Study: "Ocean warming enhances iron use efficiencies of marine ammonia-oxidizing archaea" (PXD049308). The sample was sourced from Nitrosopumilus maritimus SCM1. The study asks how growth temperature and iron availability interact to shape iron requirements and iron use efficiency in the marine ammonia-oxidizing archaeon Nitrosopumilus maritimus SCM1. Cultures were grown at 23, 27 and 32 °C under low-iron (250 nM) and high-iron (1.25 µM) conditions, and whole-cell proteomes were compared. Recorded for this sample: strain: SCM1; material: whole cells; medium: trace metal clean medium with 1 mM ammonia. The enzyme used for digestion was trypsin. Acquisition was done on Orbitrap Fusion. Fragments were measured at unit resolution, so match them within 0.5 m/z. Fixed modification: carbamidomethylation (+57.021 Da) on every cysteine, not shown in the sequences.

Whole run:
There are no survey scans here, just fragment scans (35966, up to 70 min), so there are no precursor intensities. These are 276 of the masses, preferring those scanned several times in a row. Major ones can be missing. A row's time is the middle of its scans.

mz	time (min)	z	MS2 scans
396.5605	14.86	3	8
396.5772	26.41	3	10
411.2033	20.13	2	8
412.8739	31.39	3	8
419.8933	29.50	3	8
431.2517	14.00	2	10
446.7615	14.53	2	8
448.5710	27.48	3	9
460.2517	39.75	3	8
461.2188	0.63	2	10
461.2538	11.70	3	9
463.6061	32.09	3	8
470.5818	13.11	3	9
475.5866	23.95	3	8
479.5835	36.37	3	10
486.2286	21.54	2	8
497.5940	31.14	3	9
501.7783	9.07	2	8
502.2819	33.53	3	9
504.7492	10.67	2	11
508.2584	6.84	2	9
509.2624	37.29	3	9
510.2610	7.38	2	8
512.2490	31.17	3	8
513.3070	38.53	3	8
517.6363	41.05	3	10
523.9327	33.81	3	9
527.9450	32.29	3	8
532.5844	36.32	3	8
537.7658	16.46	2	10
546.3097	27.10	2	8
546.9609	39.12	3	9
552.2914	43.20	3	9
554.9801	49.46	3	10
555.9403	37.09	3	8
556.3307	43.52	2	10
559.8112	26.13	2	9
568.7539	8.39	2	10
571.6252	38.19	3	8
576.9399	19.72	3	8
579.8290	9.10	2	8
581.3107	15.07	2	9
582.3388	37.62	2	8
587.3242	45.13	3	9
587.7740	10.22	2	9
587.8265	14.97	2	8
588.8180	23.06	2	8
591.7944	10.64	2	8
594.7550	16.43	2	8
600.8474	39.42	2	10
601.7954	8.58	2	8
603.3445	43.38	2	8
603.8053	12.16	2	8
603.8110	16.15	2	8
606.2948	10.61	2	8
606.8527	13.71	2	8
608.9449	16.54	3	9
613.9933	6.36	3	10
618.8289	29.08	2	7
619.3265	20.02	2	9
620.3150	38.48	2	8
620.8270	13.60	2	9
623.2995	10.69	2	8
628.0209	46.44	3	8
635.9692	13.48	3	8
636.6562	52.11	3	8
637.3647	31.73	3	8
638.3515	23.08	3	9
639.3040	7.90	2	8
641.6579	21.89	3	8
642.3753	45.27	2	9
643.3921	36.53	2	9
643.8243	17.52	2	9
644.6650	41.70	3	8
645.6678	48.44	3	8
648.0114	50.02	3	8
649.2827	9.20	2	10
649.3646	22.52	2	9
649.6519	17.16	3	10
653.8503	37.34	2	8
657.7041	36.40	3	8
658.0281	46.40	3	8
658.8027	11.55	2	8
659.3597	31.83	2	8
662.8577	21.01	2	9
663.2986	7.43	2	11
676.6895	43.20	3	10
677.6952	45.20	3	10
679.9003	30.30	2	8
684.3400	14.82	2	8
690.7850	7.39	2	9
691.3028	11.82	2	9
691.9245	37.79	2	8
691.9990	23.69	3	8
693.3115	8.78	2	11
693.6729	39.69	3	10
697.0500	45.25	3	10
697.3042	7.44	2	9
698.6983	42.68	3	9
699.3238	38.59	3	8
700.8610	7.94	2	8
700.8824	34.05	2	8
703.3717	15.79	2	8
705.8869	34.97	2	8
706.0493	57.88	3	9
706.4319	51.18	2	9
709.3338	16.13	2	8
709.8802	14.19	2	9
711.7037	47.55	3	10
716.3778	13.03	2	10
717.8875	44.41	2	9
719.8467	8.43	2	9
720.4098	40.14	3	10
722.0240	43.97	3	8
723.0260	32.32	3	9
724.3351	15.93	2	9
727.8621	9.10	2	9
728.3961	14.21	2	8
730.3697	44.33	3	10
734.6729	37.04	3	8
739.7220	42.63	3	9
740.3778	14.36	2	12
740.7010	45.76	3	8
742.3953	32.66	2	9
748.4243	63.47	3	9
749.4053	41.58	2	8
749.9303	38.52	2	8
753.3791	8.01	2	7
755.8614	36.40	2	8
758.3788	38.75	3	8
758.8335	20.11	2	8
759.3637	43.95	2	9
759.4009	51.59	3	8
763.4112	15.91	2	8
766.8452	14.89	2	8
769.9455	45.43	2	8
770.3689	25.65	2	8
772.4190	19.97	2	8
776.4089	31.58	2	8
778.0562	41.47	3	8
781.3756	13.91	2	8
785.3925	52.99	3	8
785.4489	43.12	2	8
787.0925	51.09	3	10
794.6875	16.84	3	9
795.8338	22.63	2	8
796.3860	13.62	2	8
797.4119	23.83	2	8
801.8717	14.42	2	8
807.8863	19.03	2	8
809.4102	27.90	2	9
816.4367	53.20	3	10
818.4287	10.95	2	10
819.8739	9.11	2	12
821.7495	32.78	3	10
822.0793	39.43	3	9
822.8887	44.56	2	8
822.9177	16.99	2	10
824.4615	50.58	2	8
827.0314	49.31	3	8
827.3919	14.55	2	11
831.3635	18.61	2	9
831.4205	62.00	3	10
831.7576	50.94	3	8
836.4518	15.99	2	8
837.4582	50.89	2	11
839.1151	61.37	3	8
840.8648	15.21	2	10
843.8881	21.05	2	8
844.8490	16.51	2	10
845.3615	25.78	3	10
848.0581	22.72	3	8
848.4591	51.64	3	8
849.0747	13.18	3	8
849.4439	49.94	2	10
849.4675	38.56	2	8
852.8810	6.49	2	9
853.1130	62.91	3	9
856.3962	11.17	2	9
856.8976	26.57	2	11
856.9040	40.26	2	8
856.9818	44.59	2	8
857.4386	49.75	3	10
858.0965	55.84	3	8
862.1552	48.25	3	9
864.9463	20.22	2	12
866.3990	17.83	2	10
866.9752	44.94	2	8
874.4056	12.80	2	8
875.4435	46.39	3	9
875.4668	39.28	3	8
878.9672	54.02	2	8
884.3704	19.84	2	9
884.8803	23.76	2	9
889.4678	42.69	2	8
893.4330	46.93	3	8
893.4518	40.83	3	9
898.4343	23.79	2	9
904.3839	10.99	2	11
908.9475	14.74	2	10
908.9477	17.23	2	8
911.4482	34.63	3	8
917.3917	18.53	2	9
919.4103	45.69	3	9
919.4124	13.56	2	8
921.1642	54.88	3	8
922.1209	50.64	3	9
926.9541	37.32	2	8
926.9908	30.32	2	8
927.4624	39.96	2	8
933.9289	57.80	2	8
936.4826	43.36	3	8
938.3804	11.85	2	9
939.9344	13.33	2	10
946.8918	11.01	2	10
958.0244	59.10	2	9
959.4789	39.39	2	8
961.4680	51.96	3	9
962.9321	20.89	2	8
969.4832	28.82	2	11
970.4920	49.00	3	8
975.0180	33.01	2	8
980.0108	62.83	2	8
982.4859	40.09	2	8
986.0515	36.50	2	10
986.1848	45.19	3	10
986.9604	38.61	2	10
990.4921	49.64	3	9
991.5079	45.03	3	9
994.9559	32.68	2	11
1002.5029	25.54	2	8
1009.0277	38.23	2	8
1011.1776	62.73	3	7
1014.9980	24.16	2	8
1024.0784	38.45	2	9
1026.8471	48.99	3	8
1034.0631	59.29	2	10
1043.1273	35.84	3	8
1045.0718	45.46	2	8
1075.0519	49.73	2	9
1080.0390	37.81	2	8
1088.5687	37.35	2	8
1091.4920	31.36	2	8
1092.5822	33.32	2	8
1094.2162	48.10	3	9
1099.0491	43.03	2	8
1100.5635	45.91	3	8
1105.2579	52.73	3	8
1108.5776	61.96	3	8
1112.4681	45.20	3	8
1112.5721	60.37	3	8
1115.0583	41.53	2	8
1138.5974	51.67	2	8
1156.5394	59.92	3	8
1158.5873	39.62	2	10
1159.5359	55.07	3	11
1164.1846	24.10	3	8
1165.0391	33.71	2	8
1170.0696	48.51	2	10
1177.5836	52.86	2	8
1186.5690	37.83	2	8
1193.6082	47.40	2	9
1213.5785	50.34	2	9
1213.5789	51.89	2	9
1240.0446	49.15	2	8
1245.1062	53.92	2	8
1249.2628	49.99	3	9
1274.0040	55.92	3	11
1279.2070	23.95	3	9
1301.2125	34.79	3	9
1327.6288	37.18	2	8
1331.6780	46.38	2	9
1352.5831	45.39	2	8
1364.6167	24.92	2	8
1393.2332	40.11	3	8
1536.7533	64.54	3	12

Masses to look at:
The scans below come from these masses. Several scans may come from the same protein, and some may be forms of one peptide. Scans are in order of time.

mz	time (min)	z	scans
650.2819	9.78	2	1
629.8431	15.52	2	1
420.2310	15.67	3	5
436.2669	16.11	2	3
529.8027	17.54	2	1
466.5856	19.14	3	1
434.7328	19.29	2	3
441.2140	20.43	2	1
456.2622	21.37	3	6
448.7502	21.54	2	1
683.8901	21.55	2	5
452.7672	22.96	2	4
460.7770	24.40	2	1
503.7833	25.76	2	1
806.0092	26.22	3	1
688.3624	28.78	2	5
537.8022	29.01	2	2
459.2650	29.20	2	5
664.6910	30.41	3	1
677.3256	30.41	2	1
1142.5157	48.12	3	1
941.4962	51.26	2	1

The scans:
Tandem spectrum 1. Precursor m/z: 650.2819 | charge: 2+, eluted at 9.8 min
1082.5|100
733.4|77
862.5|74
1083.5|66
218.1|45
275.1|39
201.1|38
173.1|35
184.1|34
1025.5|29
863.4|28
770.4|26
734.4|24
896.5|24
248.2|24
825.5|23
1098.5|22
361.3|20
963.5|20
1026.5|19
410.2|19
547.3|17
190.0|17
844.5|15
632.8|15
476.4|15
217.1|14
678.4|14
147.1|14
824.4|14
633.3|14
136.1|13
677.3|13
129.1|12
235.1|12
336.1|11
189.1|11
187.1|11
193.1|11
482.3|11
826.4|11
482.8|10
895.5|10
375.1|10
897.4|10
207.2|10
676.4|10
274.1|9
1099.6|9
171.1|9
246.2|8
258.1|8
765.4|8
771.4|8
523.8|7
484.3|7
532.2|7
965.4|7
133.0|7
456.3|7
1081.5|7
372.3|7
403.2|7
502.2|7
Matched peaks:
* 147.1 = y1
* 248.2 = y2
* 361.3 = y3
* 476.4 = y4
* 547.3 = y5
* 676.4 = y6
* 733.4 = y7
* 862.5 = y8
* 1025.5 = y9
* 1082.5 = y10
* 218.1 = b2
* 275.1 = b3
* 824.4 = b8
* 129.1 = y1-H2O
* 258.1 = b3-NH3
* 190.0 = a2
* 410.2 = a4
* 136.1 = imm Y
* 734.4 = y7 13C
* 863.4 = y8 13C
* 1026.5 = y9 13C
* 1083.5 = y10 13C
Proposed sequence: GCGYEGEADITK
Match confidence: near certain

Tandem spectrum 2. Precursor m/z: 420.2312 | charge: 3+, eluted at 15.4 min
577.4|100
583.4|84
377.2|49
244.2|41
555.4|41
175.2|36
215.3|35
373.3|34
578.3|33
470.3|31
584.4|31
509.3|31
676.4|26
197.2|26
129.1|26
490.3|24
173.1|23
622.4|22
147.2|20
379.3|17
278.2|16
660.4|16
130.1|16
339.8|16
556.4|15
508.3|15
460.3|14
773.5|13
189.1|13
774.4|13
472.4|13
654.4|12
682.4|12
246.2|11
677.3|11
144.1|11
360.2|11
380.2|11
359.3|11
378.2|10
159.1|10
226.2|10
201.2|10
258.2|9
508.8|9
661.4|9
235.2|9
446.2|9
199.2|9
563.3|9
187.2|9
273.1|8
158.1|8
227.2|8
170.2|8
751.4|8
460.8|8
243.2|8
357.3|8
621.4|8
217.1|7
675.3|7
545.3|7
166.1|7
Matched peaks:
* 175.2 = y1
* 377.2 = y3
* 189.1 = y3++
* 490.3 = y4
* 577.4 = y5
* 676.4 = y6
* 258.2 = b2
* 373.3 = b3
* 187.2 = b3++
* 470.3 = b4
* 583.4 = b5
* 682.4 = b6
* 273.1 = y2-NH3
* 360.2 = y3-NH3
* 472.4 = y4-H2O
* 751.4 = b7-H2O
* 378.2 = y3 13C
* 578.3 = y5 13C
* 584.4 = b5 13C
* 677.3 = y6 13C
Proposed sequence: TRDPLVSISDR
Match confidence: near certain

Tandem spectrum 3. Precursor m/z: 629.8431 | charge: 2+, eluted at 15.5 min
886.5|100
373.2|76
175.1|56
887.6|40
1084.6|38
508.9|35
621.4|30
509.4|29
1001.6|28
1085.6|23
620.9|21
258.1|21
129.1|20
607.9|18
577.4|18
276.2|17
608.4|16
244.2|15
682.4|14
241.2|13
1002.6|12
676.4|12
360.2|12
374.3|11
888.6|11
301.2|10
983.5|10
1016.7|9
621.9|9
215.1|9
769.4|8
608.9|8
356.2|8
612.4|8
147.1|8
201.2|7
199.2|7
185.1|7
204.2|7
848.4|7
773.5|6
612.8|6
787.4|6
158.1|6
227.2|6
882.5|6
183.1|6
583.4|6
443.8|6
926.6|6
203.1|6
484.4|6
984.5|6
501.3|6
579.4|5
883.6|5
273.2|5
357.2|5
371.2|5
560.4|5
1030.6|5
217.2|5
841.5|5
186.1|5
The same neutral mass as scan 2, at another charge and at about the same time. Shared peaks include that scan's b2, b3, b5, b6, y1, y5 and y6.
Matched peaks:
* 175.1 = y1
* 577.4 = y5
* 676.4 = y6
* 886.5 = y8
* 443.8 = y8++
* 1001.6 = y9
* 501.3 = y9++
* 579.4 = y10++
* 258.1 = b2
* 373.2 = b3
* 583.4 = b5
* 682.4 = b6
* 769.4 = b7
* 882.5 = b8
* 1084.6 = b10
* 158.1 = y1-NH3
* 273.2 = y2-NH3
* 360.2 = y3-NH3
* 560.4 = y5-NH3
* 983.5 = y9-H2O
* 241.2 = b2-NH3
* 356.2 = b3-NH3
* 620.9 = precursor-H2O++
* 374.3 = b3 13C
* 887.6 = y8 13C
* 1002.6 = y9 13C
* 1085.6 = b10 13C
Proposed sequence: TRDPLVSISDR
Match confidence: near certain

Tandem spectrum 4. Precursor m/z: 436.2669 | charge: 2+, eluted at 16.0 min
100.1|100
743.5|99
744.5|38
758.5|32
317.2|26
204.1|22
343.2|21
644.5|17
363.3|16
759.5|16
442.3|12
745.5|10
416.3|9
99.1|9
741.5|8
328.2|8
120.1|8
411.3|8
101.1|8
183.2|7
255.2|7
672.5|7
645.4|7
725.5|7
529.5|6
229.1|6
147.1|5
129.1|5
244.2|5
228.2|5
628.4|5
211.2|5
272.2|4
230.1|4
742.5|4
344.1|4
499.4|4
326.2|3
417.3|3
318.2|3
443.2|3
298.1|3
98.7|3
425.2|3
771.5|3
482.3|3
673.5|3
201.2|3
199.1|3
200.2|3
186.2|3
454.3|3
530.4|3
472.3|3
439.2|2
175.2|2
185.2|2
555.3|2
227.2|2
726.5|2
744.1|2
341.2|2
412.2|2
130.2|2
Matched peaks:
* 147.1 = y1
* 204.1 = y2
* 317.2 = y3
* 416.3 = y4
* 529.5 = y5
* 644.5 = y6
* 758.5 = y7
* 228.2 = b2
* 343.2 = b3
* 555.3 = b5
* 725.5 = b7
* 129.1 = y1-H2O
* 186.2 = y2-H2O
* 741.5 = y7-NH3
* 211.2 = b2-NH3
* 326.2 = b3-NH3
* 439.2 = b4-NH3
* 417.3 = y4 13C
* 530.4 = y5 13C
* 645.4 = y6 13C
* 726.5 = b7 13C
* 742.5 = y7-NH3 13C
* 759.5 = y7 13C
Proposed sequence: INDLVIGK
Match confidence: near certain

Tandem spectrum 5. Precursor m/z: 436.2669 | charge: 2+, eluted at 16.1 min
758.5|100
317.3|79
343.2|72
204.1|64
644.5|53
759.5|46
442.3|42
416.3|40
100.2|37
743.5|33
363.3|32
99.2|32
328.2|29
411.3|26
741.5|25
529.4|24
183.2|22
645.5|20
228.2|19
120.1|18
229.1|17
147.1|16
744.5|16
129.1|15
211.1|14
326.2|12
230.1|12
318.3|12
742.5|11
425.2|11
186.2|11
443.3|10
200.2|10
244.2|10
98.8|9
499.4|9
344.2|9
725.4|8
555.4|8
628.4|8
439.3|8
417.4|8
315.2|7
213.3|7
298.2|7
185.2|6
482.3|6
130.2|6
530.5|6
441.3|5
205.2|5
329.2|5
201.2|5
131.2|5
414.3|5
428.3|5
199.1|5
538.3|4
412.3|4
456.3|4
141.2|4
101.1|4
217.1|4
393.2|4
The same precursor as scan 4 and at about the same time. Recurring here: that scan's b7, y1, y2, y3, y4, y5, y6 and y7.
Matched peaks:
* 147.1 = y1
* 204.1 = y2
* 317.3 = y3
* 416.3 = y4
* 529.4 = y5
* 644.5 = y6
* 758.5 = y7
* 228.2 = b2
* 343.2 = b3
* 456.3 = b4
* 555.4 = b5
* 725.4 = b7
* 129.1 = y1-H2O
* 186.2 = y2-H2O
* 741.5 = y7-NH3
* 211.1 = b2-NH3
* 326.2 = b3-NH3
* 439.3 = b4-NH3
* 538.3 = b5-NH3
* 200.2 = a2
* 315.2 = a3
* 417.4 = y4 13C
* 530.5 = y5 13C
* 645.5 = y6 13C
* 742.5 = y7-NH3 13C
* 759.5 = y7 13C
Proposed sequence: INDLVIGK
Match confidence: near certain

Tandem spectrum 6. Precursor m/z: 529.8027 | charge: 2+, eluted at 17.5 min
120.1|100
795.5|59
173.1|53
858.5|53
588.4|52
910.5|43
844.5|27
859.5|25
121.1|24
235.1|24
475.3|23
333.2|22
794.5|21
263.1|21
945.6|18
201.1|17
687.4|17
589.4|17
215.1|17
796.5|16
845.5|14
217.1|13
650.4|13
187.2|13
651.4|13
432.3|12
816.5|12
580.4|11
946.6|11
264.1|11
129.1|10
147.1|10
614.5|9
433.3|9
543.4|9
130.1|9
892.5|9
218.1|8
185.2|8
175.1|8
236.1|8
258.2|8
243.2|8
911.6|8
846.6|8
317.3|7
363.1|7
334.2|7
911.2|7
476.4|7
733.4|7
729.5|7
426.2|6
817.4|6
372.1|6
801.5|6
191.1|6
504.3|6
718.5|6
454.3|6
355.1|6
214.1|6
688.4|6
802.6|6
Matched peaks:
* 175.1 = y1
* 475.3 = y4
* 588.4 = y5
* 687.4 = y6
* 801.5 = y7
* 858.5 = y8
* 201.1 = b2
* 258.2 = b3
* 372.1 = b4
* 355.1 = b4-NH3
* 454.3 = b5-NH3
* 173.1 = a2
* 476.4 = y4 13C
* 589.4 = y5 13C
* 688.4 = y6 13C
* 859.5 = y8 13C
Proposed sequence: SLGNVLTAQR
Match confidence: near certain

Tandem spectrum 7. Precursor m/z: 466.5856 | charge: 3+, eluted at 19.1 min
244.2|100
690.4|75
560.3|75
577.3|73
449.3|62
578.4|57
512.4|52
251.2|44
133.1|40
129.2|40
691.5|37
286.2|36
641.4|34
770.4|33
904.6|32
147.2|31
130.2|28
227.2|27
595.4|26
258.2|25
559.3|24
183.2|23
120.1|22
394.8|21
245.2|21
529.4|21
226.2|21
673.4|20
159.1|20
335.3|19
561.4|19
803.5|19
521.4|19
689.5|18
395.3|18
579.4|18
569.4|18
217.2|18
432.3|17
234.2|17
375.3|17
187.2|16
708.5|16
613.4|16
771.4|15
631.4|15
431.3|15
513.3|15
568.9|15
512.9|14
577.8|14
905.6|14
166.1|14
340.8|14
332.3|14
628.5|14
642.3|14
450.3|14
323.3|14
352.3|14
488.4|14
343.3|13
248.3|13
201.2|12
Matched peaks:
* 147.2 = y1
* 248.3 = y2
* 335.3 = y3
* 449.3 = y4
* 577.3 = y5
* 690.4 = y6
* 803.5 = y7
* 904.6 = y8
* 521.4 = y9++
* 577.8 = y10++
* 244.2 = b2
* 595.4 = b5
* 708.5 = b6
* 129.2 = y1-H2O
* 431.3 = y4-H2O
* 559.3 = y5-H2O
* 560.3 = y5-NH3
* 673.4 = y6-NH3
* 226.2 = b2-H2O
* 450.3 = y4 13C
* 561.4 = y5-NH3 13C
* 691.5 = y6 13C
* 905.6 = y8 13C
Proposed sequence: DQIHTILQNSTK
Match confidence: near certain

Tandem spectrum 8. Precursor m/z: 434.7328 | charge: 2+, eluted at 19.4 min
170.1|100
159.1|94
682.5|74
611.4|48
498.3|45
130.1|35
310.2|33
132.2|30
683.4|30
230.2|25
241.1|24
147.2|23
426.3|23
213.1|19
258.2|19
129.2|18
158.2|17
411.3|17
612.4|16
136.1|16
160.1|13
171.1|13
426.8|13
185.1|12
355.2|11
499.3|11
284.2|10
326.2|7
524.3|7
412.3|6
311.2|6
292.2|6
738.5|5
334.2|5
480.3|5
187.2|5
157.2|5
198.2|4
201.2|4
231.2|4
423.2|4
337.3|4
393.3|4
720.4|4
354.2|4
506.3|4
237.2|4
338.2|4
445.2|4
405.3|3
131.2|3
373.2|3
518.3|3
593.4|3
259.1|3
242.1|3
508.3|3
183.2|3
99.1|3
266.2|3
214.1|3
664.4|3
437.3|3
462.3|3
Matched peaks:
* 147.2 = y1
* 310.2 = y2
* 411.3 = y3
* 498.3 = y4
* 611.4 = y5
* 682.5 = y6
* 258.2 = b2
* 129.2 = y1-H2O
* 130.1 = y1-NH3
* 292.2 = y2-H2O
* 393.3 = y3-H2O
* 480.3 = y4-H2O
* 593.4 = y5-H2O
* 664.4 = y6-H2O
* 230.2 = a2
* 136.1 = imm Y
* 412.3 = y3 13C
* 499.3 = y4 13C
* 612.4 = y5 13C
* 683.4 = y6 13C
Proposed sequence: WAISTYK
Match confidence: near certain

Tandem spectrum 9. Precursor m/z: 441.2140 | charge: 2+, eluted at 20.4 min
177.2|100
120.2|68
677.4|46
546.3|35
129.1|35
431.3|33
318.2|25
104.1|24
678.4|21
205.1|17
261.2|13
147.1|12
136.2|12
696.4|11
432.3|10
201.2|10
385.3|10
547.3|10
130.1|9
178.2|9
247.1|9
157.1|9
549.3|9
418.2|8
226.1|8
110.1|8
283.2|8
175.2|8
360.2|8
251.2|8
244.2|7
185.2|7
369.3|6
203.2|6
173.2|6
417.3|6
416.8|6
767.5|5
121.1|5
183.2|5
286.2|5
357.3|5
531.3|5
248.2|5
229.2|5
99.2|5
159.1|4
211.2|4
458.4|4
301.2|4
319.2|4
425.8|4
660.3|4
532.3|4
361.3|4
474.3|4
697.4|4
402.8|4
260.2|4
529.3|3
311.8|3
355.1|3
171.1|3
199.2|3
Matched peaks:
* 147.1 = y1
* 261.2 = y2
* 318.2 = y3
* 431.3 = y4
* 546.3 = y5
* 677.4 = y6
* 205.1 = b2
* 129.1 = y1-H2O
* 244.2 = y2-NH3
* 301.2 = y3-NH3
* 529.3 = y5-NH3
* 660.3 = y6-NH3
* 177.2 = a2
* 104.1 = imm M
* 120.2 = imm F
* 547.3 = y5 13C
* 678.4 = y6 13C
Proposed sequence: GFMDIGNK
Match confidence: near certain

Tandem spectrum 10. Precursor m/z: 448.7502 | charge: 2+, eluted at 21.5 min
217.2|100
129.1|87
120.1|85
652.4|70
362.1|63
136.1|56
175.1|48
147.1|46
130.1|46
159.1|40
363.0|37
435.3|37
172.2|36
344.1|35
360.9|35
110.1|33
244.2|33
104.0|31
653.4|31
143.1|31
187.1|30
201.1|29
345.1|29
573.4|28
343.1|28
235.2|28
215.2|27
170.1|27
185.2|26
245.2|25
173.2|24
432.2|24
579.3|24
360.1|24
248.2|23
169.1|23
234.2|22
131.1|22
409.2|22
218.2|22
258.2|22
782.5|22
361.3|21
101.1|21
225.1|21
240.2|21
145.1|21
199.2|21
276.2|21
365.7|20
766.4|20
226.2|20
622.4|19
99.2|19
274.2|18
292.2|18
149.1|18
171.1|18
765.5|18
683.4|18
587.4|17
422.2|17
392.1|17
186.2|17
Matched peaks:
* 147.1 = y1
* 248.2 = y2
* 652.4 = y6
* 765.5 = y7
* 129.1 = y1-H2O
* 217.2 = a2
* 120.1 = imm F
* 653.4 = y6 13C
Proposed sequence: MISGFITK
Match confidence: near certain

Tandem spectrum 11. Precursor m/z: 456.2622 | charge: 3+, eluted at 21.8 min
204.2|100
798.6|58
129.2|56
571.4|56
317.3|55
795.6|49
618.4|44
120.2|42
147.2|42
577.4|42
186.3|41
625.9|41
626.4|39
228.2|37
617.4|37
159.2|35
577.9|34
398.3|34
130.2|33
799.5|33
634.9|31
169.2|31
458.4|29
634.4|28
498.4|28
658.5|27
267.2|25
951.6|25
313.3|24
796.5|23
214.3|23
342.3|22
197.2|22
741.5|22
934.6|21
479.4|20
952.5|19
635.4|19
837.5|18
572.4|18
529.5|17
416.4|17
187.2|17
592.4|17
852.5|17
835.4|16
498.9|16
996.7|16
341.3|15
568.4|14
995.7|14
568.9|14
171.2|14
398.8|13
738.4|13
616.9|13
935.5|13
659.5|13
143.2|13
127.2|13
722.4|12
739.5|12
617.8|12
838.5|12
Matched peaks:
* 147.2 = y1
* 204.2 = y2
* 317.3 = y3
* 159.2 = y3++
* 416.4 = y4
* 529.5 = y5
* 658.5 = y6
* 795.6 = y7
* 995.7 = y9
* 498.4 = y9++
* 577.4 = y11++
* 634.4 = y12++
* 214.3 = b2
* 951.6 = b9
* 129.2 = y1-H2O
* 197.2 = b2-NH3
* 186.3 = a2 or y2-H2O
* 398.3 = y7++ or y4-H2O
* 659.5 = y6 13C
* 796.5 = y7 13C
* 952.5 = b9 13C
Proposed sequence: VNGTSLHELVIGK
Match confidence: near certain

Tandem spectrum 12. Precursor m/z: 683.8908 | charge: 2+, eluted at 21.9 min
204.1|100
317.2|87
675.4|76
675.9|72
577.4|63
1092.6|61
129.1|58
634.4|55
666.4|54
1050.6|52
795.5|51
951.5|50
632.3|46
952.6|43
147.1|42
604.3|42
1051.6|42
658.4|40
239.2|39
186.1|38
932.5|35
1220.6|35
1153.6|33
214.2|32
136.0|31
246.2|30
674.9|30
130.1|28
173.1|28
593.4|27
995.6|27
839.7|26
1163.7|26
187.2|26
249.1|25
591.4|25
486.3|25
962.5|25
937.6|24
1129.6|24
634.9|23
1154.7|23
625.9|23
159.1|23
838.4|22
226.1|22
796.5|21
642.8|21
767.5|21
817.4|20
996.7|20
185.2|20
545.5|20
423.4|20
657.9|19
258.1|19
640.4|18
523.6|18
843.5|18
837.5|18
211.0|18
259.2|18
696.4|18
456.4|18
The same neutral mass as scan 11, at another charge and at about the same time. Recurring here: scan 11's y1, y2, y3, y6, y7, y9, y11++ and y12++.
Matched peaks:
* 147.1 = y1
* 204.1 = y2
* 317.2 = y3
* 658.4 = y6
* 795.5 = y7
* 995.6 = y9
* 1153.6 = y11
* 577.4 = y11++
* 634.4 = y12++
* 214.2 = b2
* 838.4 = b8
* 951.5 = b9
* 1050.6 = b10
* 1163.7 = b11
* 1220.6 = b12
* 129.1 = y1-H2O
* 640.4 = y6-H2O
* 186.1 = a2
* 674.9 = precursor-H2O++
* 796.5 = y7 13C
* 996.7 = y9 13C
* 1051.6 = b10 13C
* 1154.7 = y11 13C
Proposed sequence: VNGTSLHELVIGK
Match confidence: near certain

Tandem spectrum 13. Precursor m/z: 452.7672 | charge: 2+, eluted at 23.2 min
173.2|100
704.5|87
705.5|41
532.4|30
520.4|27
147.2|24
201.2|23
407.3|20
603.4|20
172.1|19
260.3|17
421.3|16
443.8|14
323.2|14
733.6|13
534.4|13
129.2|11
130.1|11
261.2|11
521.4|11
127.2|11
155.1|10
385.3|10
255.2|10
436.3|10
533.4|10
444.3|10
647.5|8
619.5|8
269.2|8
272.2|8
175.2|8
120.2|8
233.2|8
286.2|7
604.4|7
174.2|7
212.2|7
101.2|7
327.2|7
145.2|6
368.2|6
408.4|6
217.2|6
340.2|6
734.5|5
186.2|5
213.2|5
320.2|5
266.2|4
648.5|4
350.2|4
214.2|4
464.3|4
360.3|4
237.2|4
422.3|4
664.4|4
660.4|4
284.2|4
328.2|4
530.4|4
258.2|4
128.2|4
Matched peaks:
* 175.2 = y1
* 272.2 = y2
* 385.3 = y3
* 532.4 = y4
* 603.4 = y5
* 704.5 = y6
* 201.2 = b2
* 520.4 = b5
* 255.2 = y2-NH3
* 368.2 = y3-NH3
* 284.2 = b3-H2O
* 173.2 = a2
* 443.8 = precursor-H2O++
* 120.2 = imm F
* 521.4 = b5 13C
* 533.4 = y4 13C
* 604.4 = y5 13C
* 705.5 = y6 13C
Proposed sequence: TVTAFLPR
Match confidence: very likely

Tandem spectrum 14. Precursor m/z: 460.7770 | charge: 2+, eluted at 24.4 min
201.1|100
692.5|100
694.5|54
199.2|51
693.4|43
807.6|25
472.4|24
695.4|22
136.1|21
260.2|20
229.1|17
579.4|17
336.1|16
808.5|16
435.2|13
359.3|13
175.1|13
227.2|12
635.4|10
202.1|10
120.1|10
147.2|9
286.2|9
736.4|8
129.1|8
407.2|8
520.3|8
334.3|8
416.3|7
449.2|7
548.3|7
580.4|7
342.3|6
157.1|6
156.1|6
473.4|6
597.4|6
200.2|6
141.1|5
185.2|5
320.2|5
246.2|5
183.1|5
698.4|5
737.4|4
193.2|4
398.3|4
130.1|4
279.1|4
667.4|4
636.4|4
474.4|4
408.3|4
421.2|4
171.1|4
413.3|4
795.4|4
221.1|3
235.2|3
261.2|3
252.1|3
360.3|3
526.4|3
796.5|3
Matched peaks:
* 147.2 = y1
* 260.2 = y2
* 359.3 = y3
* 416.3 = y4
* 579.4 = y5
* 694.5 = y6
* 807.6 = y7
* 227.2 = b2
* 129.1 = y1-H2O
* 398.3 = y4-H2O
* 199.2 = a2
* 136.1 = imm Y
* 360.3 = y3 13C
* 580.4 = y5 13C
* 695.4 = y6 13C
* 808.5 = y7 13C
Proposed sequence: LLDYGVIK
Match confidence: near certain

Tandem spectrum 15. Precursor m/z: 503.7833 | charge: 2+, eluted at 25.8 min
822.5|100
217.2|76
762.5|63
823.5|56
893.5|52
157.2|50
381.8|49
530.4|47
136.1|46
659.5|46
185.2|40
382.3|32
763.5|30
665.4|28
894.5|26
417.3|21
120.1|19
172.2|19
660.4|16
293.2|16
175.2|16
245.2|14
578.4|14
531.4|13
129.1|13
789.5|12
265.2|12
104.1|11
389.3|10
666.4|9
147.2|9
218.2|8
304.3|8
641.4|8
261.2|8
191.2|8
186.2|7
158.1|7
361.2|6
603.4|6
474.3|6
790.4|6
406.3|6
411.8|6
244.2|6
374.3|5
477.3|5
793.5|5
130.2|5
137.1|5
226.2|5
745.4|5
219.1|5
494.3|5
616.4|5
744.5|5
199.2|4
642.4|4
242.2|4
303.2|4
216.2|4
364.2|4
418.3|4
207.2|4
Matched peaks:
* 175.2 = y1
* 304.3 = y2
* 417.3 = y3
* 530.4 = y4
* 659.5 = y5
* 822.5 = y6
* 411.8 = y6++
* 893.5 = y7
* 185.2 = b2
* 477.3 = b4
* 641.4 = y5-H2O
* 157.2 = a2
* 136.1 = imm Y
* 418.3 = y3 13C
* 531.4 = y4 13C
* 660.4 = y5 13C
* 823.5 = y6 13C
* 894.5 = y7 13C
Proposed sequence: LAYELLER
Match confidence: near certain

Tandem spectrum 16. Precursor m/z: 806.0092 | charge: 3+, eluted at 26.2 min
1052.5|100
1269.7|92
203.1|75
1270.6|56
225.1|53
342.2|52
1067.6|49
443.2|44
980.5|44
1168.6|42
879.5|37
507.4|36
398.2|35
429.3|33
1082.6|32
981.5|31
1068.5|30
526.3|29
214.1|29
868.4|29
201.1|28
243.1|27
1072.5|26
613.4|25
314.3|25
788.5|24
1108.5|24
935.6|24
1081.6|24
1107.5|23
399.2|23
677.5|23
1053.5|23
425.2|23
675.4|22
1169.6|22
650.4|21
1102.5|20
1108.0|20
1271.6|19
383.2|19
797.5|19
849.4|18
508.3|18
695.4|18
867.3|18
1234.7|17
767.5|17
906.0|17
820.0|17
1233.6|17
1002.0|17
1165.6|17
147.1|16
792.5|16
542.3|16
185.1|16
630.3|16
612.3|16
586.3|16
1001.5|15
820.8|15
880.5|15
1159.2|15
Matched peaks: -
Proposed sequence: none found

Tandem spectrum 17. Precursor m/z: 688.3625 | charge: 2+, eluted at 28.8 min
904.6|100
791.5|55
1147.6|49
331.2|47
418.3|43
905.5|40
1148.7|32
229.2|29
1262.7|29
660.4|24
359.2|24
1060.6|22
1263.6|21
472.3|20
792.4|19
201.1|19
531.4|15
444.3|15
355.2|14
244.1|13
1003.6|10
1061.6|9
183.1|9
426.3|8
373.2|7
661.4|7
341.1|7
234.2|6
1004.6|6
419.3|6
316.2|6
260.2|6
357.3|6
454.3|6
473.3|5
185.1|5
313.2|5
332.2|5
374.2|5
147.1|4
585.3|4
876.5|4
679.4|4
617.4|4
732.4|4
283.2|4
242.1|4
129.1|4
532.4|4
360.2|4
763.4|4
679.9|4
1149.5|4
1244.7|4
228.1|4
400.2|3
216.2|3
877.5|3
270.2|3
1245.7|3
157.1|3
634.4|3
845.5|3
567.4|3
Matched peaks:
* 147.1 = y1
* 234.2 = y2
* 331.2 = y3
* 418.3 = y4
* 531.4 = y5
* 660.4 = y6
* 791.5 = y7
* 904.6 = y8
* 1003.6 = y9
* 1060.6 = y10
* 1147.6 = y11
* 1262.7 = y12
* 229.2 = b2
* 316.2 = b3
* 373.2 = b4
* 472.3 = b5
* 585.3 = b6
* 845.5 = b8
* 129.1 = y1-H2O
* 216.2 = y2-H2O
* 313.2 = y3-H2O
* 400.2 = y4-H2O
* 1244.7 = y12-H2O
* 355.2 = b4-H2O
* 454.3 = b5-H2O
* 567.4 = b6-H2O
* 201.1 = a2
* 444.3 = a5
* 679.4 = precursor-H2O++
* 419.3 = y4 13C
* 473.3 = b5 13C
* 532.4 = y5 13C
* 661.4 = y6 13C
* 792.4 = y7 13C
* 905.5 = y8 13C
* 1004.6 = y9 13C
* 1061.6 = y10 13C
* 1148.7 = y11 13C
* 1263.6 = y12 13C
Proposed sequence: IDSGVLMEISPSK
Match confidence: near certain

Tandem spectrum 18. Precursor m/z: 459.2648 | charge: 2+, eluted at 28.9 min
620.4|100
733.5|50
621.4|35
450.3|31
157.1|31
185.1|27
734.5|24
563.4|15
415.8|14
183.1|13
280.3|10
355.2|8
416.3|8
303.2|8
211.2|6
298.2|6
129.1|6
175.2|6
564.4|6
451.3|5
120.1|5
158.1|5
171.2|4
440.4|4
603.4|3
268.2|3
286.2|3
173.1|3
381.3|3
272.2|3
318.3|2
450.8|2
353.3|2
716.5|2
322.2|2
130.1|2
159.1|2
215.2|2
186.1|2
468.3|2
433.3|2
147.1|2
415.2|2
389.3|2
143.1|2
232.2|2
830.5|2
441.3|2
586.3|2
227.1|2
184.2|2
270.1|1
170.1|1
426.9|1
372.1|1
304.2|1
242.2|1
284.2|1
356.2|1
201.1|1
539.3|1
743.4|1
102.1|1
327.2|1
Matched peaks:
* 175.2 = y1
* 303.2 = y3
* 563.4 = y5
* 620.4 = y6
* 733.5 = y7
* 415.8 = y8++
* 185.1 = b2
* 298.2 = b3
* 355.2 = b4
* 468.3 = b5
* 215.2 = y2-NH3
* 286.2 = y3-NH3
* 603.4 = y6-NH3
* 716.5 = y7-NH3
* 280.3 = b3-H2O
* 157.1 = a2
* 440.4 = a5
* 120.1 = imm F
* 356.2 = b4 13C
* 564.4 = y5 13C
* 621.4 = y6 13C
* 734.5 = y7 13C
Proposed sequence: SPLGLFAGR
Match confidence: near certain

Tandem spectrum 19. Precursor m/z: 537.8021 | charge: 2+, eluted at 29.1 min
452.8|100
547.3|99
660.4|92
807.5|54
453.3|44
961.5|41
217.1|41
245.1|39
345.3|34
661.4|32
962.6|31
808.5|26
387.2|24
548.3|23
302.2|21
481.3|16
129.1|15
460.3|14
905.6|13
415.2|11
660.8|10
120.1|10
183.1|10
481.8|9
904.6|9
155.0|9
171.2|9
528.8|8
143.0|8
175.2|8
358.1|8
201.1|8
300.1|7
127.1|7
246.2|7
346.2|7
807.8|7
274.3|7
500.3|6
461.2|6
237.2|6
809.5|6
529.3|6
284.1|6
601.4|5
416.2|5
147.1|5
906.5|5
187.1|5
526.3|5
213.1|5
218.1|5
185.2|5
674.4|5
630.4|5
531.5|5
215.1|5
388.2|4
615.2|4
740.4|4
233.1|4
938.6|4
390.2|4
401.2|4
Matched peaks:
* 175.2 = y1
* 345.3 = y3
* 460.3 = y4
* 547.3 = y5
* 274.3 = y5++
* 660.4 = y6
* 807.5 = y7
* 904.6 = y8
* 452.8 = y8++
* 961.5 = y9
* 481.3 = y9++
* 171.2 = b2
* 415.2 = b4
* 615.2 = b6
* 215.1 = y2-NH3
* 143.0 = a2
* 387.2 = a4
* 528.8 = precursor-H2O++
* 120.1 = imm F
* 548.3 = y5 13C
* 962.6 = y9 13C
Proposed sequence: IGPFISDIGR
Match confidence: near certain

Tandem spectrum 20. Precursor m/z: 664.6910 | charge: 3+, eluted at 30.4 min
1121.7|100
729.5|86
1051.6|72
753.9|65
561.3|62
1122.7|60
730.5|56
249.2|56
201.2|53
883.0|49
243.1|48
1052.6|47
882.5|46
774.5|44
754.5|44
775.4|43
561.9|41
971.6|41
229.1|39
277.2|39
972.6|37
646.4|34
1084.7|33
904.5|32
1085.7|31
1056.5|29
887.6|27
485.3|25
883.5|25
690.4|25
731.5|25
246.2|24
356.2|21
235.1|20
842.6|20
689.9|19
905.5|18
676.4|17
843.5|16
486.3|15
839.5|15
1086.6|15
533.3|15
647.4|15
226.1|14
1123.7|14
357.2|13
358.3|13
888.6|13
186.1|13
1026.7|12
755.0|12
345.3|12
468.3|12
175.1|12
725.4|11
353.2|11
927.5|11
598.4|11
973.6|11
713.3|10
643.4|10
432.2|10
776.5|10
Matched peaks:
* 175.1 = y1
* 345.3 = y3
* 774.5 = y8
* 887.6 = y9
* 1121.7 = y11
* 561.3 = y11++
* 646.4 = y13++
* 689.9 = y14++
* 725.4 = y15++
* 753.9 = y16++
* 882.5 = y19++
* 229.1 = b2
* 468.3 = b5-H2O
* 201.2 = a2
* 888.6 = y9 13C
* 1122.7 = y11 13C
Proposed sequence: VESGLGASGIPHIGSLGDAVR
Match confidence: near certain

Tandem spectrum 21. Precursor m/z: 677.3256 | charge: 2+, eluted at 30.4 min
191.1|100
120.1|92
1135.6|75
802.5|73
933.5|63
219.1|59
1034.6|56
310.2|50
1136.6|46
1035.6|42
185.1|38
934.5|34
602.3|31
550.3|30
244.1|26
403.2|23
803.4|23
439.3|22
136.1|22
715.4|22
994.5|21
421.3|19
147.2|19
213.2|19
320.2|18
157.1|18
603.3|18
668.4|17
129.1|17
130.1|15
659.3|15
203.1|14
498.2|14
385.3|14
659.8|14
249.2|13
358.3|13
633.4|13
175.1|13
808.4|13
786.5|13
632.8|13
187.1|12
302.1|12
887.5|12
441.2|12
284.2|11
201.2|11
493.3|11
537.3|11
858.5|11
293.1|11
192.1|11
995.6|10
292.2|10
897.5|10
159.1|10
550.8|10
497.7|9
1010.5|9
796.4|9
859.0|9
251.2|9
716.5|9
Matched peaks:
* 147.2 = y1
* 310.2 = y2
* 439.3 = y3
* 602.3 = y4
* 715.4 = y5
* 358.3 = y5++
* 802.5 = y6
* 933.5 = y7
* 1034.6 = y8
* 1135.6 = y9
* 219.1 = b2
* 320.2 = b3
* 421.3 = b4
* 129.1 = y1-H2O
* 201.2 = b2-H2O
* 302.1 = b3-H2O
* 403.2 = b4-H2O
* 897.5 = b8-H2O
* 191.1 = a2
* 887.5 = a8
* 292.2 = a3 or y2-H2O
* 668.4 = precursor-H2O++
* 120.1 = imm F
* 136.1 = imm Y
* 716.5 = y5 13C
* 803.4 = y6 13C
* 934.5 = y7 13C
* 1035.6 = y8 13C
* 1136.6 = y9 13C
Proposed sequence: AFTTMSLYEYK
Match confidence: near certain

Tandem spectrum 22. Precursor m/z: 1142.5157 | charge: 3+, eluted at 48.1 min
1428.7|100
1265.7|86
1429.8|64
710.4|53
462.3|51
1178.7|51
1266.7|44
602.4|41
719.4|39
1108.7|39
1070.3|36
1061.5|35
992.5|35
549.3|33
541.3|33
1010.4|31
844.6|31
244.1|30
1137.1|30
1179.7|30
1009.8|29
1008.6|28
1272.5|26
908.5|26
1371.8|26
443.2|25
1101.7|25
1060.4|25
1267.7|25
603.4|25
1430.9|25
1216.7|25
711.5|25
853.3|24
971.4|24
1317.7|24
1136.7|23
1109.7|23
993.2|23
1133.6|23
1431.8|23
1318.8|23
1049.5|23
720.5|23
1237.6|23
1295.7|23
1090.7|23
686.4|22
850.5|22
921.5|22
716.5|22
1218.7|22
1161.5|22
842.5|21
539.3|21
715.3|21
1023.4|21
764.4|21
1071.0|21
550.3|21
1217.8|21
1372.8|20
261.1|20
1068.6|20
Matched peaks:
* 541.3 = y5
* 844.6 = y8
* 908.5 = y19++
* 1061.5 = y30+++
* 244.1 = b3
* 1218.7 = b23-H2O++
* 1136.7 = precursor-H2O+++
Proposed sequence: DGAMNFIDEHDEVHIQGMGATQGGAMGDIPGVR
Match confidence: toss-up

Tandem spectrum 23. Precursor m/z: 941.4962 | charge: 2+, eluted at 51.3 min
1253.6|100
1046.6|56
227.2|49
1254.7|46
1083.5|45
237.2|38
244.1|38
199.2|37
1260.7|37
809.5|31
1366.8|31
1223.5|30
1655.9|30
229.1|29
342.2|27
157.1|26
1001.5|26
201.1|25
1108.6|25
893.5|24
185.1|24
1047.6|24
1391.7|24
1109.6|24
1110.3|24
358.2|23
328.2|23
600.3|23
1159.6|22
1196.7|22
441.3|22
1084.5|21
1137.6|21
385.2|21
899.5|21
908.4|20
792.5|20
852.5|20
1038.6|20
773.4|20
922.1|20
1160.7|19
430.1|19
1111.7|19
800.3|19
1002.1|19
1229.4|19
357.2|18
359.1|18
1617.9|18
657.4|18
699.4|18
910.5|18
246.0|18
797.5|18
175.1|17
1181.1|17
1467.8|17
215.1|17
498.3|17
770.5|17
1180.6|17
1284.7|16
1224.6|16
Matched peaks:
* 175.1 = y1
* 1083.5 = y9
* 1196.7 = y10
* 1253.6 = y11
* 1366.8 = y12
* 1467.8 = y13
* 1655.9 = y15
* 227.2 = b2
* 157.1 = y1-H2O
* 498.3 = b5-H2O
* 199.2 = a2
* 1084.5 = y9 13C
* 1254.7 = y11 13C
Proposed sequence: IISTTIGISEIYDDSVR
Match confidence: near certain

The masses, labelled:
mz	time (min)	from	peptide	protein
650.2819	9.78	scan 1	GCGYEGEADITK	lysS
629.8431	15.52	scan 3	TRDPLVSISDR	rrp4
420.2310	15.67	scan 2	TRDPLVSISDR	rrp4
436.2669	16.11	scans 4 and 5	INDLVIGK	rrp4
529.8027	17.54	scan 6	SLGNVLTAQR	lysS
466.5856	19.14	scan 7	DQIHTILQNSTK	lysS
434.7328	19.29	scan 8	WAISTYK	rps12
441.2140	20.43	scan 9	GFMDIGNK	Nucleotidyl transferase (A9A224)
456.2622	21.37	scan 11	VNGTSLHELVIGK	rps12
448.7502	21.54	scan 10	MISGFITK	Nucleotidyl transferase (A9A224)
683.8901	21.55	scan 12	VNGTSLHELVIGK	rps12
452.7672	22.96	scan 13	TVTAFLPR	rps12
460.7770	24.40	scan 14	LLDYGVIK	lysS
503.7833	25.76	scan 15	LAYELLER	lysS
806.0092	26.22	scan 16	unknown	-
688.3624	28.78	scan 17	IDSGVLMEISPSK	rrp4
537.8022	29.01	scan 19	IGPFISDIGR	lysS
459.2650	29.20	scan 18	SPLGLFAGR	rps12
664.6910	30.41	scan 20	VESGLGASGIPHIGSLGDAVR	lysS
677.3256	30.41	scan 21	AFTTMSLYEYK	Nucleotidyl transferase (A9A224)
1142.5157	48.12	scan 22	DGAMNFIDEHDEVHIQGMGATQGGAMGDIPGVR (uncertain)	rps12, if the peptide is right
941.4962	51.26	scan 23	IISTTIGISEIYDDSVR	rrp4

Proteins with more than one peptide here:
- Scans 1, 6, 7, 14, 15, 19 and 20: 7 peptides of Lysine--tRNA ligase (lysS, A9A261). These scans cover residues 16-23, 36-56, 151-162, 223-234, 302-311, 413-420 and 509-518 of its 529 residues.
- Scans 2, 3, 4, 5, 17 and 23: 4 peptides of Exosome complex component Rrp4 (rrp4, A9A5C8). These scans cover residues 32-48, 60-67, 125-135 and 140-152 of its 226 residues.
- Scans 8, 11, 12, 13 and 18: 4 peptides of Small ribosomal subunit protein uS12 (rps12, A9A466). These scans cover residues 4-12, 23-29, 81-88 and 127-139 of its 145 residues. Scan 22 may belong here too.
- Scans 9, 10 and 21: 3 peptides of Nucleotidyl transferase (Nmar_0541, A9A224). These scans cover residues 128-138, 203-210 and 212-219 of its 238 residues.